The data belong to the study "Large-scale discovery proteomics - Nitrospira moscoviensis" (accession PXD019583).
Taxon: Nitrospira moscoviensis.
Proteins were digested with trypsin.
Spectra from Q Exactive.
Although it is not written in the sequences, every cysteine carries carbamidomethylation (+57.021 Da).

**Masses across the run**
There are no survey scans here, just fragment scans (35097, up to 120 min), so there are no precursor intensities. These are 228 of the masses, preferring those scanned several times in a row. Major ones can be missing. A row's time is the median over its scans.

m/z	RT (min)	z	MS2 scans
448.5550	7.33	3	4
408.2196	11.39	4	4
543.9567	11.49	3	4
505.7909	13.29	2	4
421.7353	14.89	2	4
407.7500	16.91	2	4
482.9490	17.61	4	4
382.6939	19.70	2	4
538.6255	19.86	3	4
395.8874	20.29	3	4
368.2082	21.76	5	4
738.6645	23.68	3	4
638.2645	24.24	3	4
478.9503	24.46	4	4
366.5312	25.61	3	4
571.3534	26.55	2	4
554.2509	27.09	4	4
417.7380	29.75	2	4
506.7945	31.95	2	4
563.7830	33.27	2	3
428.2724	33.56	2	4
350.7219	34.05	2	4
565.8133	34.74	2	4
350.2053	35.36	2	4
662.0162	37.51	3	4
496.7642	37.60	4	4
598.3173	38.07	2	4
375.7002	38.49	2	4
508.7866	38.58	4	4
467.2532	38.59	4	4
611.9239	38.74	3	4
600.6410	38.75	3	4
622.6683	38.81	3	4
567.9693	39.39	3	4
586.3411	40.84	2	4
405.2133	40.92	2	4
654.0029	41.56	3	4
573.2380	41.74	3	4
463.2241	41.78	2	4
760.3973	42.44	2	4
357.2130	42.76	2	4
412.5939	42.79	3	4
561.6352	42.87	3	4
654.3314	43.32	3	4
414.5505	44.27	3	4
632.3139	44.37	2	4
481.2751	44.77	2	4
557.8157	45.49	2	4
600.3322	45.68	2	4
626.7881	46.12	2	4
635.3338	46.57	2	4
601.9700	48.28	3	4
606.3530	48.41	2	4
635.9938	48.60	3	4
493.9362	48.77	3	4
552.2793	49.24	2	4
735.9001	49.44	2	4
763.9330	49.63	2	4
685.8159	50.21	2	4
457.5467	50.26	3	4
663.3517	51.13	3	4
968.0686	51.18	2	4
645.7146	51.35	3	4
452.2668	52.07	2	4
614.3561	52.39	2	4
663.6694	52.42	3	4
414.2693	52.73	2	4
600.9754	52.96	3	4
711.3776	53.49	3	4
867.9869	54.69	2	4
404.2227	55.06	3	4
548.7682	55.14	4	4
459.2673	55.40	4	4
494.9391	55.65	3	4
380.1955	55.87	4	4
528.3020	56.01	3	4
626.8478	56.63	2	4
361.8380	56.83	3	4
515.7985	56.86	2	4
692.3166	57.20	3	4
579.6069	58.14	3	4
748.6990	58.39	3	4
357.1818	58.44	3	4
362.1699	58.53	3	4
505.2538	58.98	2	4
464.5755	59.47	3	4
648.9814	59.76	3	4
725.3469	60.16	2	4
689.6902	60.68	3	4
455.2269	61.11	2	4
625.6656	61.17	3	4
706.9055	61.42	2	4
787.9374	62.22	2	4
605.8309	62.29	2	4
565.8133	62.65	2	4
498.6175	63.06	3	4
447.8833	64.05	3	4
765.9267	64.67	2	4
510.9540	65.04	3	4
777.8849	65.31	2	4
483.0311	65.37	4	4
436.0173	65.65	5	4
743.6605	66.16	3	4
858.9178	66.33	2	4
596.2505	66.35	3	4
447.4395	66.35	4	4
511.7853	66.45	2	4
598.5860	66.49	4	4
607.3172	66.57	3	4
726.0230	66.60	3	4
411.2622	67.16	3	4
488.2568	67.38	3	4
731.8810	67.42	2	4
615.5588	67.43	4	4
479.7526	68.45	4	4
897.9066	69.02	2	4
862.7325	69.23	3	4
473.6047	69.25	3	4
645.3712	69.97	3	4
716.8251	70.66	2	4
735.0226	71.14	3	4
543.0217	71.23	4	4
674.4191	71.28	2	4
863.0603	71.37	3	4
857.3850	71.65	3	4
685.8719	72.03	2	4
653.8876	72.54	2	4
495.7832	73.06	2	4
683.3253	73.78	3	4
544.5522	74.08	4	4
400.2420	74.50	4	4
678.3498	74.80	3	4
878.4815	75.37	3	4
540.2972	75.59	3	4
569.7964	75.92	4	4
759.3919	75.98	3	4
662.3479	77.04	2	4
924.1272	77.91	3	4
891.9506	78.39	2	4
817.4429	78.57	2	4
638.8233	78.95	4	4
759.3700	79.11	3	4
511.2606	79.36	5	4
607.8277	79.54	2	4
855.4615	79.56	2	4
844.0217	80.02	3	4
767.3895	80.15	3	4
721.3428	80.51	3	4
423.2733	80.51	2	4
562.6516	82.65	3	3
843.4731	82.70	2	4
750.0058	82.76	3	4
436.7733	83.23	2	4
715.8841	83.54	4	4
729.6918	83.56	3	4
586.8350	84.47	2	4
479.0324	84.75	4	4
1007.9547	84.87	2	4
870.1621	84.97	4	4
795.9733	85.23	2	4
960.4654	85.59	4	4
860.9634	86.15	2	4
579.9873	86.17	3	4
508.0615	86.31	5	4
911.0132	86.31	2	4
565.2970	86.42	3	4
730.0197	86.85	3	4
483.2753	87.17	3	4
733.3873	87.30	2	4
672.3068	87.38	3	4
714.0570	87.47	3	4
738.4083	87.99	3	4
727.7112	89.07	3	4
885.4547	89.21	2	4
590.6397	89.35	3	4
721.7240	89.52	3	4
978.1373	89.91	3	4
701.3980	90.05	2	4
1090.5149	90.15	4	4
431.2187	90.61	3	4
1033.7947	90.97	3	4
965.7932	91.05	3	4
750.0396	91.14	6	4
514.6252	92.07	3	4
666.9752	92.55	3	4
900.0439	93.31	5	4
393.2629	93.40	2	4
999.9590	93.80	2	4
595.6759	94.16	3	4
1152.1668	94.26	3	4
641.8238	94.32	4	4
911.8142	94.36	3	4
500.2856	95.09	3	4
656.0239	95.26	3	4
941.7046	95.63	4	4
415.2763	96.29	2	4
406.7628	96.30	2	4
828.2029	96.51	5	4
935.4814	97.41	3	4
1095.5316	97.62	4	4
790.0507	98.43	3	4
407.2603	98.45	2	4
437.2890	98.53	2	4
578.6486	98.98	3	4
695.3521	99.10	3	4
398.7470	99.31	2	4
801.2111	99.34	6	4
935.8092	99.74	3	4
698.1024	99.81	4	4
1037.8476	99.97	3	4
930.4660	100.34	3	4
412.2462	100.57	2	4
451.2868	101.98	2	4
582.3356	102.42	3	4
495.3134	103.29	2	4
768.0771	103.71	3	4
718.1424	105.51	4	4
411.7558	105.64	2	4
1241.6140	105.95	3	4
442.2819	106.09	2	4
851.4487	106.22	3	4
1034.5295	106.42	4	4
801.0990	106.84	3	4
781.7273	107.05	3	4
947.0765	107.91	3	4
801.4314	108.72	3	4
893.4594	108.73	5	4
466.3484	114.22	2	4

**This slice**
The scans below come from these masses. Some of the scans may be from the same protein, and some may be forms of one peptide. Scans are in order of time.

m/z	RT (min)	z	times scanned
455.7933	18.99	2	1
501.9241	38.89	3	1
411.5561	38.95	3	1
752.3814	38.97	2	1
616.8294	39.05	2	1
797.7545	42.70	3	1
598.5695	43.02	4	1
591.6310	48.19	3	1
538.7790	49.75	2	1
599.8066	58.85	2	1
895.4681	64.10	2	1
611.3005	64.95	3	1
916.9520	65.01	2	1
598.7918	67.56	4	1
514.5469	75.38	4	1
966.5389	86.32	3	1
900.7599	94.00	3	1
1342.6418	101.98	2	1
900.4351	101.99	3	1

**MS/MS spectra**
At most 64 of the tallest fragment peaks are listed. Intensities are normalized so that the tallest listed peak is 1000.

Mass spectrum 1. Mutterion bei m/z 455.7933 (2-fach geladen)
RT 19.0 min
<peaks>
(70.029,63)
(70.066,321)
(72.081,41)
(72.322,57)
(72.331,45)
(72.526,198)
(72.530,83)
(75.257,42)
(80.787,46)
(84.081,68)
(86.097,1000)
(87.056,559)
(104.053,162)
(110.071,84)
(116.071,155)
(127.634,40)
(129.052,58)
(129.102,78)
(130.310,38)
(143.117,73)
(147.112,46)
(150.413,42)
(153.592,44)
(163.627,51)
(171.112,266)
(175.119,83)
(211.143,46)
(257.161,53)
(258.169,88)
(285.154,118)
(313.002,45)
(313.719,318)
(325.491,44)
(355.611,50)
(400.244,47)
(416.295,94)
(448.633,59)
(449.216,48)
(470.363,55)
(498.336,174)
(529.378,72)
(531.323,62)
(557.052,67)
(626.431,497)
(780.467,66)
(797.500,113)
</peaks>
Peak assignments: 70.07 imm P | 84.08 imm K-NH3 | 86.10 imm L/I | 87.06 imm N | 129.10 y1-H2O | 143.12 a2 | 147.11 y1 | 171.11 b2 | 211.14 internal PI | 257.16 a3 | 285.15 b3 | 313.72 y5++ | 416.30 y3 | 529.38 y4 | 626.43 y5 | 780.47 y7-NH3 | 797.50 y7
Leading candidate: LGNPILRK (0.99)
From: Peptide deformylase (def, A0A0K2GCZ5)

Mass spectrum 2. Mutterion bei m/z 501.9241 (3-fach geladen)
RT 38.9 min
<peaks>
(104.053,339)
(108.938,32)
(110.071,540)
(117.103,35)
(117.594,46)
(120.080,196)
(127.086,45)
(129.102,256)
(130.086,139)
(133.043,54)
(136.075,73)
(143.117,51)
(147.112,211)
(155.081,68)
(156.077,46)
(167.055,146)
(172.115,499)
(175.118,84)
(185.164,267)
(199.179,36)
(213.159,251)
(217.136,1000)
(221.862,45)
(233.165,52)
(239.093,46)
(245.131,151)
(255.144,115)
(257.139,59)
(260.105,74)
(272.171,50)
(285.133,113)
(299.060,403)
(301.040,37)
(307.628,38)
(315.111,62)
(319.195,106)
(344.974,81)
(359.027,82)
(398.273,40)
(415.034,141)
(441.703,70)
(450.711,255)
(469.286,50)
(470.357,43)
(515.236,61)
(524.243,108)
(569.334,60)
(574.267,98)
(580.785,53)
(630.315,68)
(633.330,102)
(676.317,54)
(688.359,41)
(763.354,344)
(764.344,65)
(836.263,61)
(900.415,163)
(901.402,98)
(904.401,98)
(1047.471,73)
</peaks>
Peak assignments: 104.05 imm M | 110.07 imm H | 120.08 imm F | 129.10 y1-H2O | 130.09 y1-NH3 | 147.11 y1 | 185.16 internal IV-CO | 213.16 internal IV | 217.14 a2 | 245.13 b2 | 257.14 internal FH-CO | 285.13 internal FH | 319.20 y3 | 441.70 y8-H2O++ | 450.71 y8++ | 515.24 y9-H2O++ | 524.24 y9++ | 580.79 y10++ | 630.32 y11++ | 676.32 y6 | 763.35 y7 | 900.42 y8 | 1047.47 y9
Leading candidate: MIVLFHSNNETAK (0.99)
From: Organic solvent tolerance-like N-terminal domain-containing protein (NITMOv2_1236, A0A0K2G9X0)

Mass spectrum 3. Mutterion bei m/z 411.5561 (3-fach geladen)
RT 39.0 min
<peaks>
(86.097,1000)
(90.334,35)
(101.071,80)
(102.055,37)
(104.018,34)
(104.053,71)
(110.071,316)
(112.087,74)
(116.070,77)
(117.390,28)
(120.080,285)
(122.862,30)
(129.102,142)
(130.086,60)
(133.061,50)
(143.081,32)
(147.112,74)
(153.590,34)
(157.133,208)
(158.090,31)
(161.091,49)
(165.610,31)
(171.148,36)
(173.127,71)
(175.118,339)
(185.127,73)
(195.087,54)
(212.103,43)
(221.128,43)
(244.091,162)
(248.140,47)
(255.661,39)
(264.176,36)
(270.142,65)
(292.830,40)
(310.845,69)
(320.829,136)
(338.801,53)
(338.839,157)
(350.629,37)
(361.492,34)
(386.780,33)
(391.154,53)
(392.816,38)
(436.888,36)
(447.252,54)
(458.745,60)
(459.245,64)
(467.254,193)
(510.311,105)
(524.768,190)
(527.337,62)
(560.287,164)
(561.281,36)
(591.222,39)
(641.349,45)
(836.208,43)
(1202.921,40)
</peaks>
Peak assignments: 86.10 imm L/I | 101.07 imm Q | 104.05 imm M | 112.09 imm R-NH3 | 120.08 imm F | 157.13 a2 | 158.09 y1-NH3 | 175.12 y1 | 185.13 b2 | 244.09 internal DQ | 255.66 y4-NH3++ | 264.18 y4++ | 458.75 y7-NH3++ | 459.25 y7-NH3++ iso1 | 467.25 y7++ | 510.31 y4-NH3 | 524.77 y8++ | 527.34 y4 | 560.29 y9++ | 641.35 y5-NH3
Leading candidate: LADQFMPVRR (0.99)
From: Uncharacterized protein (NITMOv2_0666, A0A0K2G911)

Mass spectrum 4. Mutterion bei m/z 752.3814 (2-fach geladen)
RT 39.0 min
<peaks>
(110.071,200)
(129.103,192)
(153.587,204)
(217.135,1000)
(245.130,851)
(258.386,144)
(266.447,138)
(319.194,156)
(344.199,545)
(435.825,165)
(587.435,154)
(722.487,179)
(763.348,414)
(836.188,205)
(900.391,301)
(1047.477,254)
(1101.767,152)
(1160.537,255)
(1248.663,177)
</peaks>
Same neutral mass as scan 2, in a different charge state and at about the same time. Shared peaks include scan 2's b2, y3, y7 and y9.
Peak assignments: 110.07 imm H | 129.10 y1-H2O | 217.14 a2 | 245.13 b2 | 319.19 y3 | 344.20 b3 | 763.35 y7 | 1047.48 y9
Leading candidate: MIVLFHSNNETAK (0.90)
From: Organic solvent tolerance-like N-terminal domain-containing protein (NITMOv2_1236, A0A0K2G9X0)

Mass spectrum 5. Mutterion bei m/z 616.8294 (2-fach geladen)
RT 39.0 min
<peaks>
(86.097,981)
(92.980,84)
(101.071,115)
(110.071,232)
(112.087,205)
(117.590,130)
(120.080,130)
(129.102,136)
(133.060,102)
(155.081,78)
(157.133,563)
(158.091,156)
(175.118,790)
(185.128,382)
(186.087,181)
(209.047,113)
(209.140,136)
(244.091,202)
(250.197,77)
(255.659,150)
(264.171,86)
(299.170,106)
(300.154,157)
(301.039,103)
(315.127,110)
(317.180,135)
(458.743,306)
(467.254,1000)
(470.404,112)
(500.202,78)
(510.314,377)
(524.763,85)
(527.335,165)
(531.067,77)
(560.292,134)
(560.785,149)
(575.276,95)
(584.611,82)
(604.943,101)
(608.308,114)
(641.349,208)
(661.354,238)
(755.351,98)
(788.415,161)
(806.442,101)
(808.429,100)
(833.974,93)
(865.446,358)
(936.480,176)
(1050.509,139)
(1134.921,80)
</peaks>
Same neutral mass as scan 3, at another charge and at about the same time. The peaks in common include that scan's b2, y1, y4, y7++, y8++ and y9++.
Peak assignments: 86.10 imm L/I | 101.07 imm Q | 112.09 imm R-NH3 | 120.08 imm F | 157.13 a2 | 158.09 y1-NH3 | 175.12 y1 | 185.13 b2 | 244.09 internal DQ | 300.15 b3 | 315.13 internal ADQ | 458.74 y7-NH3++ | 467.25 y7++ | 510.31 y4-NH3 | 524.76 y8++ | 527.34 y4 | 560.29 y9++ | 575.28 b5 | 608.31 precursor-NH3++ | 641.35 y5-NH3 | 788.42 y6-NH3
Leading candidate: LADQFMPVRR (0.99)
From: Uncharacterized protein (NITMOv2_0666, A0A0K2G911)

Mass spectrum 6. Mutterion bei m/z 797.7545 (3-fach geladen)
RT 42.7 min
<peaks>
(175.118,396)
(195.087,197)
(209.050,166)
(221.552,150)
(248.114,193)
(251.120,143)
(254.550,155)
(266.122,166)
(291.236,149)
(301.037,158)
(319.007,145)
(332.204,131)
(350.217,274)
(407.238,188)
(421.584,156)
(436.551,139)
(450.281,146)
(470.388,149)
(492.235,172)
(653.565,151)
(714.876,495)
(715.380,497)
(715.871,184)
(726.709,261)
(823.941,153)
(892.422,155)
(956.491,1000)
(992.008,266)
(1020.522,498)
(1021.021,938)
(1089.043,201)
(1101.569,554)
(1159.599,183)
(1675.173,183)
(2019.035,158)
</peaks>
Peak assignments: 175.12 y1 | 266.12 internal HGA | 332.20 b3-H2O | 350.22 b3 | 407.24 b4 | 714.88 y15++ | 715.38 y15++ iso1 | 956.49 y20++ | 992.01 y21++ | 1020.52 y22++ | 1021.02 y22++ iso1 | 1089.04 y23++
Leading candidate: VLHGAPIASDSRGEAAAAPGSLSVR selected as M+2 (0.90)
From: tRNA pseudouridine synthase B (truB, A0A0K2GIZ8)

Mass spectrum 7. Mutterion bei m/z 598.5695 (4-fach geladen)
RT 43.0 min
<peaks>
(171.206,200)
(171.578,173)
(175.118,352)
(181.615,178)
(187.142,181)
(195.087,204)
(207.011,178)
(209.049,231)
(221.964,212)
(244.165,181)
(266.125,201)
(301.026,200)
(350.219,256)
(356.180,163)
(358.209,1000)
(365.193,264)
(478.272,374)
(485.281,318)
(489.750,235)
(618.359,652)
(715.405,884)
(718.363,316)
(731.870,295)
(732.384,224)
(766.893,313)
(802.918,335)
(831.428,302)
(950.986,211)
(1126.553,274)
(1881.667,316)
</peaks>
Peak assignments: 175.12 y1 | 195.09 internal HG | 266.13 internal HGA | 350.22 b3 | 358.21 y7++ | 478.27 b5 | 618.36 y6 | 715.41 y7 | 766.89 b16++
Leading candidate: VLHGAPIASDSRGEAAAAPGSLSVR selected as M+2 (0.90)
From: tRNA pseudouridine synthase B (truB, A0A0K2GIZ8)

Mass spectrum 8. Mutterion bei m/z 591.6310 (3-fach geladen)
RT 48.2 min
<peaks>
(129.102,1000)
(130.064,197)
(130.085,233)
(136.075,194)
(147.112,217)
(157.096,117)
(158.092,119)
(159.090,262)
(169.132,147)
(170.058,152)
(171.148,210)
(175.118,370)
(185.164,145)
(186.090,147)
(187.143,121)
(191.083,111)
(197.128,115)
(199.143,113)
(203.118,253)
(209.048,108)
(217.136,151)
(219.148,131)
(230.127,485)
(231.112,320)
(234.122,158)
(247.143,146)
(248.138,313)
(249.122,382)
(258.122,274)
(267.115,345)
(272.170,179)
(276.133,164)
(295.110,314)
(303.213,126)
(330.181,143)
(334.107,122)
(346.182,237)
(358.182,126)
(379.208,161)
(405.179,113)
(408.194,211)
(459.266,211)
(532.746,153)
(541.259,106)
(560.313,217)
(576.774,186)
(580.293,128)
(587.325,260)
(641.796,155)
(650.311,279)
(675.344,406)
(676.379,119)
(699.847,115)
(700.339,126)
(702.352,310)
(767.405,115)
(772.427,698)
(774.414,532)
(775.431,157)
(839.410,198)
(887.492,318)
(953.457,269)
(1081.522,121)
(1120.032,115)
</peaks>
Peak assignments: 158.09 y1-NH3 | 175.12 y1 | 248.14 a2 | 258.12 b2-H2O | 276.13 b2 | 346.18 y3 | 459.27 y4 | 532.75 y9-NH3++ | 541.26 y9++ | 576.77 y10++ | 587.33 y5 | 641.80 y11-NH3++ | 650.31 y11++ | 675.34 b6-NH3 | 699.85 y12++ | 702.35 y6 | 839.41 y7 | 953.46 y8 | 1081.52 y9
Leading candidate: QFVVFAQNHDQIGNR (0.99)
From: Malto-oligosyltrehalose trehalohydrolase (treZ, A0A0K2GH32)

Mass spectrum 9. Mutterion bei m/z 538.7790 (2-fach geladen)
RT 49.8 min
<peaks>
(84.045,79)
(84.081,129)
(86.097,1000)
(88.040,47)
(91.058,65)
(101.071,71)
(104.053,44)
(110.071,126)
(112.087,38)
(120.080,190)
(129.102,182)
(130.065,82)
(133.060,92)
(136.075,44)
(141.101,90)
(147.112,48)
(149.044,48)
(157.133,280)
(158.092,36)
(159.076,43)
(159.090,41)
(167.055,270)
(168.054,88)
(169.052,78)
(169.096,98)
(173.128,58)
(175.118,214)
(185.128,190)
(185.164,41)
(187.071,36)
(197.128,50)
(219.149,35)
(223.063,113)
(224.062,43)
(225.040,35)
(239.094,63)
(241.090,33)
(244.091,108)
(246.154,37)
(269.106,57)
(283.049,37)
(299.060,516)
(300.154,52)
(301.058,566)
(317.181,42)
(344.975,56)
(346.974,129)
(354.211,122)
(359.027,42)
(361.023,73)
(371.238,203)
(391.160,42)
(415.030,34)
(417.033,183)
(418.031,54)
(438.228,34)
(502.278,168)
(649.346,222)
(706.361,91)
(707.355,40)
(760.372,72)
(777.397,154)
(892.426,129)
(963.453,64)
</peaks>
Against scan 5, the neutral mass is about 156.10 Da lighter. Shared peaks include that scan's b2, b3 and y1. Shifted by that mass: scan 5's y4 to 371.24 (y3 here).
Peak assignments: 84.05 imm Q-NH3 | 86.10 imm L/I | 88.04 imm D | 101.07 imm Q | 104.05 imm M | 112.09 imm R-NH3 | 120.08 imm F | 157.13 a2 | 158.09 y1-NH3 | 159.08 internal AD-CO | 175.12 y1 | 185.13 b2 | 187.07 internal AD | 197.13 internal PV | 244.09 internal DQ | 300.15 b3 | 354.21 y3-NH3 | 371.24 y3 | 391.16 internal DQF | 502.28 y4 | 649.35 y5 | 760.37 y6-NH3 | 777.40 y6 | 892.43 y7 | 963.45 y8
Leading candidate: LADQFMPVR (0.99)
From: Uncharacterized protein (NITMOv2_0666, A0A0K2G911)

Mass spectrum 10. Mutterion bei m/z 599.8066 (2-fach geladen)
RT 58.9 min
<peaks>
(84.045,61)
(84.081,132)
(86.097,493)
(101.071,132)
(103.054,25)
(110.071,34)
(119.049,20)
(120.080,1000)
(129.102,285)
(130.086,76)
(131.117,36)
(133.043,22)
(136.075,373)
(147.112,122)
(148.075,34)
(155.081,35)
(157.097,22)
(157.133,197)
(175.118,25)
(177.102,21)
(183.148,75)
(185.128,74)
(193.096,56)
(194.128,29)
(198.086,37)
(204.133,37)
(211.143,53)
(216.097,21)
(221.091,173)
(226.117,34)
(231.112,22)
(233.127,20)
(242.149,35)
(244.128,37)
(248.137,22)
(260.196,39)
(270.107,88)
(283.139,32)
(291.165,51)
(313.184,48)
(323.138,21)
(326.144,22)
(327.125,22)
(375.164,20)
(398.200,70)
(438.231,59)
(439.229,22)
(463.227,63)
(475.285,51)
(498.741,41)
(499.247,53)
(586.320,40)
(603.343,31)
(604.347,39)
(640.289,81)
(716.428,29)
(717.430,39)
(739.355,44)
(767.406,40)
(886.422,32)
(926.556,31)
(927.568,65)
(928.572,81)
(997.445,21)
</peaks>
Peak assignments: 84.05 imm Q-NH3 | 84.08 imm K-NH3 | 86.10 imm L/I | 101.07 imm Q | 120.08 imm F | 129.10 y1-H2O | 130.09 y1-NH3 | 147.11 y1 | 157.13 a2 | 185.13 b2 | 204.13 y2 | 242.15 internal IQ | 291.17 y3 | 313.18 b3 | 438.23 y4 | 498.74 y9-H2O++ | 640.29 y6 | 739.36 y7 | 886.42 y8 | 997.45 y9-NH3
Leading candidate: AIQFVSDFSGK (0.99)
From: Uncharacterized protein (NITMOv2_0666, A0A0K2G911)

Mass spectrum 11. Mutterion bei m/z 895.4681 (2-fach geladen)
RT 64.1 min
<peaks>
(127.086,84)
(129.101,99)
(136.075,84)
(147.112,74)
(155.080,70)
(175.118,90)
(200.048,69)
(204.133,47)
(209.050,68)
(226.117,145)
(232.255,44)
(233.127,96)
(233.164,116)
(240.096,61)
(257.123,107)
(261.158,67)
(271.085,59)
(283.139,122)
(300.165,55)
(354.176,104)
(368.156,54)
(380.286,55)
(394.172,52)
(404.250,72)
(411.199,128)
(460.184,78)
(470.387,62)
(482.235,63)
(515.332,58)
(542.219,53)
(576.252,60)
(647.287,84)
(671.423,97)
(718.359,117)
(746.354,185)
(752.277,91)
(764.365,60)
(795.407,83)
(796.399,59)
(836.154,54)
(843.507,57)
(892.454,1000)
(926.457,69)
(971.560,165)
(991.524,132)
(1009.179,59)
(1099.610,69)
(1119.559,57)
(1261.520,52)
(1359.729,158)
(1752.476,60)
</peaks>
Peak assignments: 129.10 y1-H2O | 136.08 imm Y | 147.11 y1 | 233.16 a2 | 261.16 b2 | 283.14 internal GPQ | 300.17 b3-H2O | 354.18 internal PQQ | 404.25 y4 | 411.20 internal GPQQ | 482.24 internal PQQQ | 647.29 internal PPMYSA | 795.41 y7 | 892.45 y8 | 991.52 y9
Leading candidate: FLGPQQQVPPMYSAVK (0.90)
From: tRNA pseudouridine synthase B (truB, A0A0K2GIZ8)

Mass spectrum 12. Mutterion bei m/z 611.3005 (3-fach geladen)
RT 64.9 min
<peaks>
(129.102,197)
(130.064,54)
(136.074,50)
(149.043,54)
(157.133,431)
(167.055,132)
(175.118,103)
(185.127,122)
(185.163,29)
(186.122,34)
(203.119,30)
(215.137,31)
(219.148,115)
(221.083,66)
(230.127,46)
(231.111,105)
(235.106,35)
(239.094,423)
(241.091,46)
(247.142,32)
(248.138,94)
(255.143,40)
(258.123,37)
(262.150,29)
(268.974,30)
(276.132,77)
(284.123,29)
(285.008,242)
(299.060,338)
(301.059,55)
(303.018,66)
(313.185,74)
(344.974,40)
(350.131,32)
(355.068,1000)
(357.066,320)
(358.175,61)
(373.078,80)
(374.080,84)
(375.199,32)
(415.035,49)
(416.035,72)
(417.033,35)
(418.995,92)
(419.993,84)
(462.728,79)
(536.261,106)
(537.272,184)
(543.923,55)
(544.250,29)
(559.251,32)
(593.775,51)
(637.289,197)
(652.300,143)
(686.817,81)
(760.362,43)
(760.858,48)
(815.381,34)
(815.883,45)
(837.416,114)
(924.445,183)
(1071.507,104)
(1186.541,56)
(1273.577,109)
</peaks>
Relative to scan 10, the neutral mass is about 633.28 Da heavier. The peaks in common include scan 10's b2 and b3. Shifted by that mass: scan 10's y2 to 837.42 (y7 here), y3 to 924.45 (y8 here), y4 to 1071.51 (y9 here), y6 to 1273.58 (y11 here).
Peak assignments: 157.13 a2 | 175.12 y1 | 185.13 b2 | 262.15 y2 | 313.19 b3 | 350.13 internal SDF | 375.20 internal QFV | 462.73 y8++ | 536.26 y9++ | 537.27 y4 | 593.78 y10++ | 637.29 y11++ | 652.30 y5 | 686.82 y12++ | 760.36 y13++ | 760.86 y13++ iso1 | 815.38 y14-H2O++ | 815.88 y14-NH3++ | 837.42 y7 | 924.45 y8 | 1071.51 y9 | 1186.54 y10 | 1273.58 y11
Leading candidate: AIQFVSDFSGKDFQSR (0.99)
From: Uncharacterized protein (NITMOv2_0666, A0A0K2G911)

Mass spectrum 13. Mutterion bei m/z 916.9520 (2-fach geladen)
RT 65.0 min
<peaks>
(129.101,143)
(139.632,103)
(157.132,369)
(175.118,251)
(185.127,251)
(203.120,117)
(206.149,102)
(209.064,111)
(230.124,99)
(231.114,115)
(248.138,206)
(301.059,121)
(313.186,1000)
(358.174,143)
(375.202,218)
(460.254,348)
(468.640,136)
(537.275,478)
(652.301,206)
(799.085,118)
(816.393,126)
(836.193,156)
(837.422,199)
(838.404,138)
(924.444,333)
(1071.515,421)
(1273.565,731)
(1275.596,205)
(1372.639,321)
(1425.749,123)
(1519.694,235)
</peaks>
Peak assignments: 157.13 a2 | 175.12 y1 | 185.13 b2 | 313.19 b3 | 375.20 internal QFV | 460.25 b4 | 537.28 y4 | 652.30 y5 | 837.42 y7 | 924.44 y8 | 1071.52 y9 | 1273.57 y11 | 1372.64 y12 | 1519.69 y13
Leading candidate: AIQFVSDFSGKDFQSR selected as M+1 (0.99)
From: Uncharacterized protein (NITMOv2_0666, A0A0K2G911)

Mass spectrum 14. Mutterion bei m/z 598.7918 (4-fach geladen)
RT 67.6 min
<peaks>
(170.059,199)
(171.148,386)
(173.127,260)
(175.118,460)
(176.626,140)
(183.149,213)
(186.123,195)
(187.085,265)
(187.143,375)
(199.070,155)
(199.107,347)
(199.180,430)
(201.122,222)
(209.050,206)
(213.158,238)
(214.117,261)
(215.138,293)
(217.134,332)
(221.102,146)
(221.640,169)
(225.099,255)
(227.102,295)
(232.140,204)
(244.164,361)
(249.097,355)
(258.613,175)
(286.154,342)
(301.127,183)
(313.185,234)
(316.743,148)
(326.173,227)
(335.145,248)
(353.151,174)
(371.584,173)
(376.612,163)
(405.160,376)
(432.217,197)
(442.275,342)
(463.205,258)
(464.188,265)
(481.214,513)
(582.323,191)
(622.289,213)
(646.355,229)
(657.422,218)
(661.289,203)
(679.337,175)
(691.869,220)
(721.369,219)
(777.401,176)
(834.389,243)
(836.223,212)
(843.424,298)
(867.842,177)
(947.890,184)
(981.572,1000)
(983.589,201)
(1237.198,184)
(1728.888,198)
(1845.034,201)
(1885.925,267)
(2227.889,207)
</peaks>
Peak assignments: 175.12 y1 | 221.64 y4++ | 232.14 y2 | 249.10 b2-NH3 | 335.15 b3-H2O | 353.15 b3 | 405.16 internal PFC | 442.28 y4 | 463.21 b4-H2O | 464.19 b4-NH3 | 481.21 b4 | 721.37 y12++ | 843.42 y14++ | 981.57 y9
Leading candidate: QHSQPEPFCYHPDLLTPLGR (0.90)
From: Uncharacterized protein (NITMOv2_2497, A0A0K2GD88)

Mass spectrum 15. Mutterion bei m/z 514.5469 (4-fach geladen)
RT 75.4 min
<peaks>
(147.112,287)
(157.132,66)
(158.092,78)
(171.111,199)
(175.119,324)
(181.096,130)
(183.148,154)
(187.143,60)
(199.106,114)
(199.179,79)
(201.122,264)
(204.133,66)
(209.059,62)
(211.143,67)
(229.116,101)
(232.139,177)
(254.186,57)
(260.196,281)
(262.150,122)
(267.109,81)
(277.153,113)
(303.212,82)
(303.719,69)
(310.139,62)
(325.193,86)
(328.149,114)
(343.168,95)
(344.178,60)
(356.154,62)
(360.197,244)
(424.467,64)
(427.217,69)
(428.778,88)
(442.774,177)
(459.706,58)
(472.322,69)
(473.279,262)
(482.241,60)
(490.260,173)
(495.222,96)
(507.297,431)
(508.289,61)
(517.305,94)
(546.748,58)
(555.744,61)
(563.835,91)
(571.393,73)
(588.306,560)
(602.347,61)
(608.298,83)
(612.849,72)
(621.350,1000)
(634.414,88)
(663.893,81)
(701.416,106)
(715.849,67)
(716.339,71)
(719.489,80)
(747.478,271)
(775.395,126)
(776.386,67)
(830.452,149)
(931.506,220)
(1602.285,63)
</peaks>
Peak assignments: 158.09 y1-NH3 | 175.12 y1 | 183.15 internal PI-CO | 201.12 internal LD-CO | 211.14 internal PI | 229.12 internal LD | 232.14 y2 | 267.11 internal HE | 325.19 b3 | 343.17 y3-NH3 | 360.20 y3 | 442.77 b8++ | 473.28 y4 | 507.30 b9++ | 563.84 b10++ | 588.31 y5 | 621.35 b11++ | 719.49 a7 | 747.48 b7
Leading candidate: APRPIVIHELDILDLQGR (0.99)
From: tRNA pseudouridine synthase B (truB, A0A0K2GIZ8)

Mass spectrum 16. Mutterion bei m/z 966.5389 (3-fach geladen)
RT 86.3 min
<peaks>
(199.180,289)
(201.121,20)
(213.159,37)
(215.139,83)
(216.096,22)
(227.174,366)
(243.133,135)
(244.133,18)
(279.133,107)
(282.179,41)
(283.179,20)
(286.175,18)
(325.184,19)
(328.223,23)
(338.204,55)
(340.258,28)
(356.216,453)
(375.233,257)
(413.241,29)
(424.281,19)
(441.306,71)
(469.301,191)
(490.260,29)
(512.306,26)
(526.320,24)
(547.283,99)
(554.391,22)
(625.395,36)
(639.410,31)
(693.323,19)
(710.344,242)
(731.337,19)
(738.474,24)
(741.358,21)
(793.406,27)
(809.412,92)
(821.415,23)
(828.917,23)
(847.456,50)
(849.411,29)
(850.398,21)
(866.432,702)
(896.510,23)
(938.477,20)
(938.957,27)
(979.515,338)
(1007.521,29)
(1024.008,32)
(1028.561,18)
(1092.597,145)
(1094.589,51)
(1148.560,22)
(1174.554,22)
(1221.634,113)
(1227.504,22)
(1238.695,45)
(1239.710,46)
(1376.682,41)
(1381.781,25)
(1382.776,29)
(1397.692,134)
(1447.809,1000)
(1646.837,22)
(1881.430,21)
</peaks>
Peak assignments: 199.18 a2 | 227.17 b2 | 340.26 b3 | 639.41 b5 | 828.92 y14++ | 1221.63 y21++
Leading candidate: LLLLWASTRLAFACGADLSIEVYRR selected as M+3 (0.50)
From: ABC transporter related protein (NITMOv2_3508, A0A0K2GG29), if the peptide is right

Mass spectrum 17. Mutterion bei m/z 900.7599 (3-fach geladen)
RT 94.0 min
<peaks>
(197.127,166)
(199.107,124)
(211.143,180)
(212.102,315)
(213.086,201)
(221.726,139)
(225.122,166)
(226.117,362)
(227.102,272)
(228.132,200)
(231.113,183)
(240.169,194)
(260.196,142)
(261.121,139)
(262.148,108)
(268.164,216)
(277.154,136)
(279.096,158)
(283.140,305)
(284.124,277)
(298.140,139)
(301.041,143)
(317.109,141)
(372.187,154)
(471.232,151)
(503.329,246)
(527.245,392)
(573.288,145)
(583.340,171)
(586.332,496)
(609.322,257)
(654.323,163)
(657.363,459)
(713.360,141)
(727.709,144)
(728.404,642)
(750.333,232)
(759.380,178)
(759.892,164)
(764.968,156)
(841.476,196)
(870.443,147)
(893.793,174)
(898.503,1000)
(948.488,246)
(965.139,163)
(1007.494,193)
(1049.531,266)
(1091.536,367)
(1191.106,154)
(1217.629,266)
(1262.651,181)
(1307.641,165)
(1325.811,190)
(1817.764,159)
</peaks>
Peak assignments: 228.13 internal GIG | 262.15 y2 | 268.16 internal PGI | 284.12 internal EPG | 583.34 y12++ | 586.33 y5 | 657.36 y6 | 728.40 y7 | 841.48 y8 | 898.50 y9
Leading candidate: LIDEM[+15.9949]FETMYDEPGIGLAAPQVSR selected as M+2 (0.45) / LIDEMFETM[+15.9949]YDEPGIGLAAPQVSR selected as M+2 (0.45)
Positional isomers that this scan does not fully resolve.
From: Peptide deformylase (def, A0A0K2GCZ5)

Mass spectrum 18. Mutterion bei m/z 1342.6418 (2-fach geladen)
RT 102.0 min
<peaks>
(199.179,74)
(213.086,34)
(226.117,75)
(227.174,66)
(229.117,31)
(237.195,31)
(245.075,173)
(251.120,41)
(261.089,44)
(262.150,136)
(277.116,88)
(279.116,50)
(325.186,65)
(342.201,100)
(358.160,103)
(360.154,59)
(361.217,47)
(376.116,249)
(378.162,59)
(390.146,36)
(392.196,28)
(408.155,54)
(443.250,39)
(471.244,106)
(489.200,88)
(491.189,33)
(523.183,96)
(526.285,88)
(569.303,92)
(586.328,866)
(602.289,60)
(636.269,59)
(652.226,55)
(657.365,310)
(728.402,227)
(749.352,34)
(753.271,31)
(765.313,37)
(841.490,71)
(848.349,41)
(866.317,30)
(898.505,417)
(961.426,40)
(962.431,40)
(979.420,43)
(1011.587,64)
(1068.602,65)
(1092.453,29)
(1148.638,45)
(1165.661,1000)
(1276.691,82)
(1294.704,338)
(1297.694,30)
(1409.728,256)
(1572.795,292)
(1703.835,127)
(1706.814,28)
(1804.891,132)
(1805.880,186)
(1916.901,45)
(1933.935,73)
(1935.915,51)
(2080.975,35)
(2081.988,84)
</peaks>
Peak assignments: 199.18 a2 | 226.12 internal PQ | 227.17 b2 | 229.12 internal ID | 245.08 internal DE | 251.12 internal MF-CO | 261.09 internal EM | 262.15 y2 | 277.12 internal FE | 279.12 internal MF | 325.19 internal PQV | 342.20 b3 | 358.16 internal IDE | 360.15 internal FET-H2O | 361.22 y3 | 376.12 internal DEM | 378.16 internal FET | 390.15 internal EMF-H2O | 408.16 internal EMF | 443.25 a4 | 471.24 b4 | 489.20 internal IDEM | 523.18 internal DEMF | 569.30 y5-NH3 | 586.33 y5 | 602.29 b5 | 657.37 y6 | 728.40 y7 | 749.35 b6 | 841.49 y8 | 898.51 y9 | 961.43 b8-H2O | 962.43 b8-H2O iso1 | 1011.59 y10 | 1068.60 y11 | 1148.64 y12-NH3 | 1165.66 y12 | 1276.69 y13-H2O | 1294.70 y13 | 1409.73 y14 | 1572.80 y15 | 1703.84 y16 | 1804.89 y17 | 1805.88 y17 iso1 | 1916.90 y18-NH3 | 1933.94 y18 | 2080.98 y19 | 2081.99 y19 iso1
Leading candidate: LIDEMFETMYDEPGIGLAAPQVSR selected as M+2 (0.99)
From: Peptide deformylase (def, A0A0K2GCZ5)

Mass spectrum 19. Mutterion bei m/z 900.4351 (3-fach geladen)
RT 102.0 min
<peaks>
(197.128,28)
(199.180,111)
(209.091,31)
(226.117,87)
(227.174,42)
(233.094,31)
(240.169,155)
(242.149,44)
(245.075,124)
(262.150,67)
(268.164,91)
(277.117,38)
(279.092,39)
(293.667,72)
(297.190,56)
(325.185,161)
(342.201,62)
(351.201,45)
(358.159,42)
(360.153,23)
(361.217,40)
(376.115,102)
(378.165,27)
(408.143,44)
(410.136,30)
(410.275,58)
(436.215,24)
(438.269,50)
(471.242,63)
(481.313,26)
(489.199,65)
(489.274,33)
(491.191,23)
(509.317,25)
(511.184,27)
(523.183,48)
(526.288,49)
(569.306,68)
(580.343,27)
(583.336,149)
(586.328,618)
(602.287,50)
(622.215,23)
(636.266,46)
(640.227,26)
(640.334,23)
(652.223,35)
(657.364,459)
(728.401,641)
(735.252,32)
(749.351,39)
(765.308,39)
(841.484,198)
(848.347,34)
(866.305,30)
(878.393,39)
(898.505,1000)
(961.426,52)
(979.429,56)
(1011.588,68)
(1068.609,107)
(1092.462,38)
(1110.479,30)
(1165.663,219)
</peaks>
Peak assignments: 199.18 a2 | 226.12 internal PQ | 227.17 b2 | 242.15 internal GLA | 245.08 internal DE | 262.15 y2 | 268.16 internal PGI | 277.12 internal FE | 293.67 y5++ | 325.19 internal PQV | 342.20 b3 | 358.16 internal IDE | 360.15 internal FET-H2O | 361.22 y3 | 376.12 internal DEM | 378.17 internal FET | 438.27 internal PGIGL | 471.24 b4 | 489.20 internal IDEM | 489.27 y4 | 523.18 internal DEMF | 569.31 y5-NH3 | 583.34 y12++ | 586.33 y5 | 602.29 b5 | 640.33 y6-NH3 | 657.36 y6 | 728.40 y7 | 749.35 b6 | 841.48 y8 | 878.39 b7 | 898.51 y9 | 961.43 b8-H2O | 1011.59 y10 | 1068.61 y11 | 1165.66 y12
Leading candidate: LIDEMFETM[+15.9949]YDEPGIGLAAPQVSR selected as M+1 (0.90)
From: Peptide deformylase (def, A0A0K2GCZ5)

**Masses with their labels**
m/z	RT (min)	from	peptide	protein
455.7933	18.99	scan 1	LGNPILRK	def
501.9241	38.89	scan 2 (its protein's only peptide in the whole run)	MIVLFHSNNETAK	Organic solvent tolerance-like N-terminal domain-containing protein (A0A0K2G9X0) (rests on one peptide)
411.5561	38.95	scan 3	LADQFMPVRR	Uncharacterized protein (A0A0K2G911)
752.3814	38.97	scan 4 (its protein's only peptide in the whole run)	MIVLFHSNNETAK	Organic solvent tolerance-like N-terminal domain-containing protein (A0A0K2G9X0) (rests on one peptide)
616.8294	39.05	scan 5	LADQFMPVRR	Uncharacterized protein (A0A0K2G911)
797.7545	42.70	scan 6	VLHGAPIASDSRGEAAAAPGSLSVR selected as M+2	truB
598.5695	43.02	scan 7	VLHGAPIASDSRGEAAAAPGSLSVR selected as M+2	truB
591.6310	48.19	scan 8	QFVVFAQNHDQIGNR	treZ
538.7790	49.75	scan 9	LADQFMPVR	Uncharacterized protein (A0A0K2G911)
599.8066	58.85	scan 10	AIQFVSDFSGK	Uncharacterized protein (A0A0K2G911)
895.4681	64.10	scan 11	FLGPQQQVPPMYSAVK	truB
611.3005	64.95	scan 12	AIQFVSDFSGKDFQSR	Uncharacterized protein (A0A0K2G911)
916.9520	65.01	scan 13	AIQFVSDFSGKDFQSR selected as M+1	Uncharacterized protein (A0A0K2G911)
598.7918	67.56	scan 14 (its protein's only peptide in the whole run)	QHSQPEPFCYHPDLLTPLGR	Uncharacterized protein (A0A0K2GD88) (rests on one peptide)
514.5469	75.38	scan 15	APRPIVIHELDILDLQGR	truB
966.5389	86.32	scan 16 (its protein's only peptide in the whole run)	LLLLWASTRLAFACGADLSIEVYRR selected as M+3 (uncertain)	ABC transporter related protein (A0A0K2GG29), if the peptide is right (rests on one peptide)
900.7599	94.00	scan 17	LIDEM[+15.9949]FETMYDEPGIGLAAPQVSR selected as M+2 (site uncertain)	def
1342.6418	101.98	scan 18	LIDEMFETMYDEPGIGLAAPQVSR selected as M+2	def
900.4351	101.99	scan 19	LIDEMFETM[+15.9949]YDEPGIGLAAPQVSR selected as M+1	def

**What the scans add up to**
- Scans 1, 17, 18 and 19: 2 peptides of Peptide deformylase (def, A0A0K2GCZ5). These scans cover residues 9-16 and 34-57 of its 179 residues.
- Scans 3, 5, 9, 10, 12 and 13: 4 peptides of Uncharacterized protein (NITMOv2_0666, A0A0K2G911). These scans cover residues 56-65 and 161-176 of its 232 residues.
- Scans 6, 7, 11 and 15: 3 peptides of tRNA pseudouridine synthase B (truB, A0A0K2GIZ8). These scans cover residues 126-141, 160-177 and 266-290 of its 325 residues.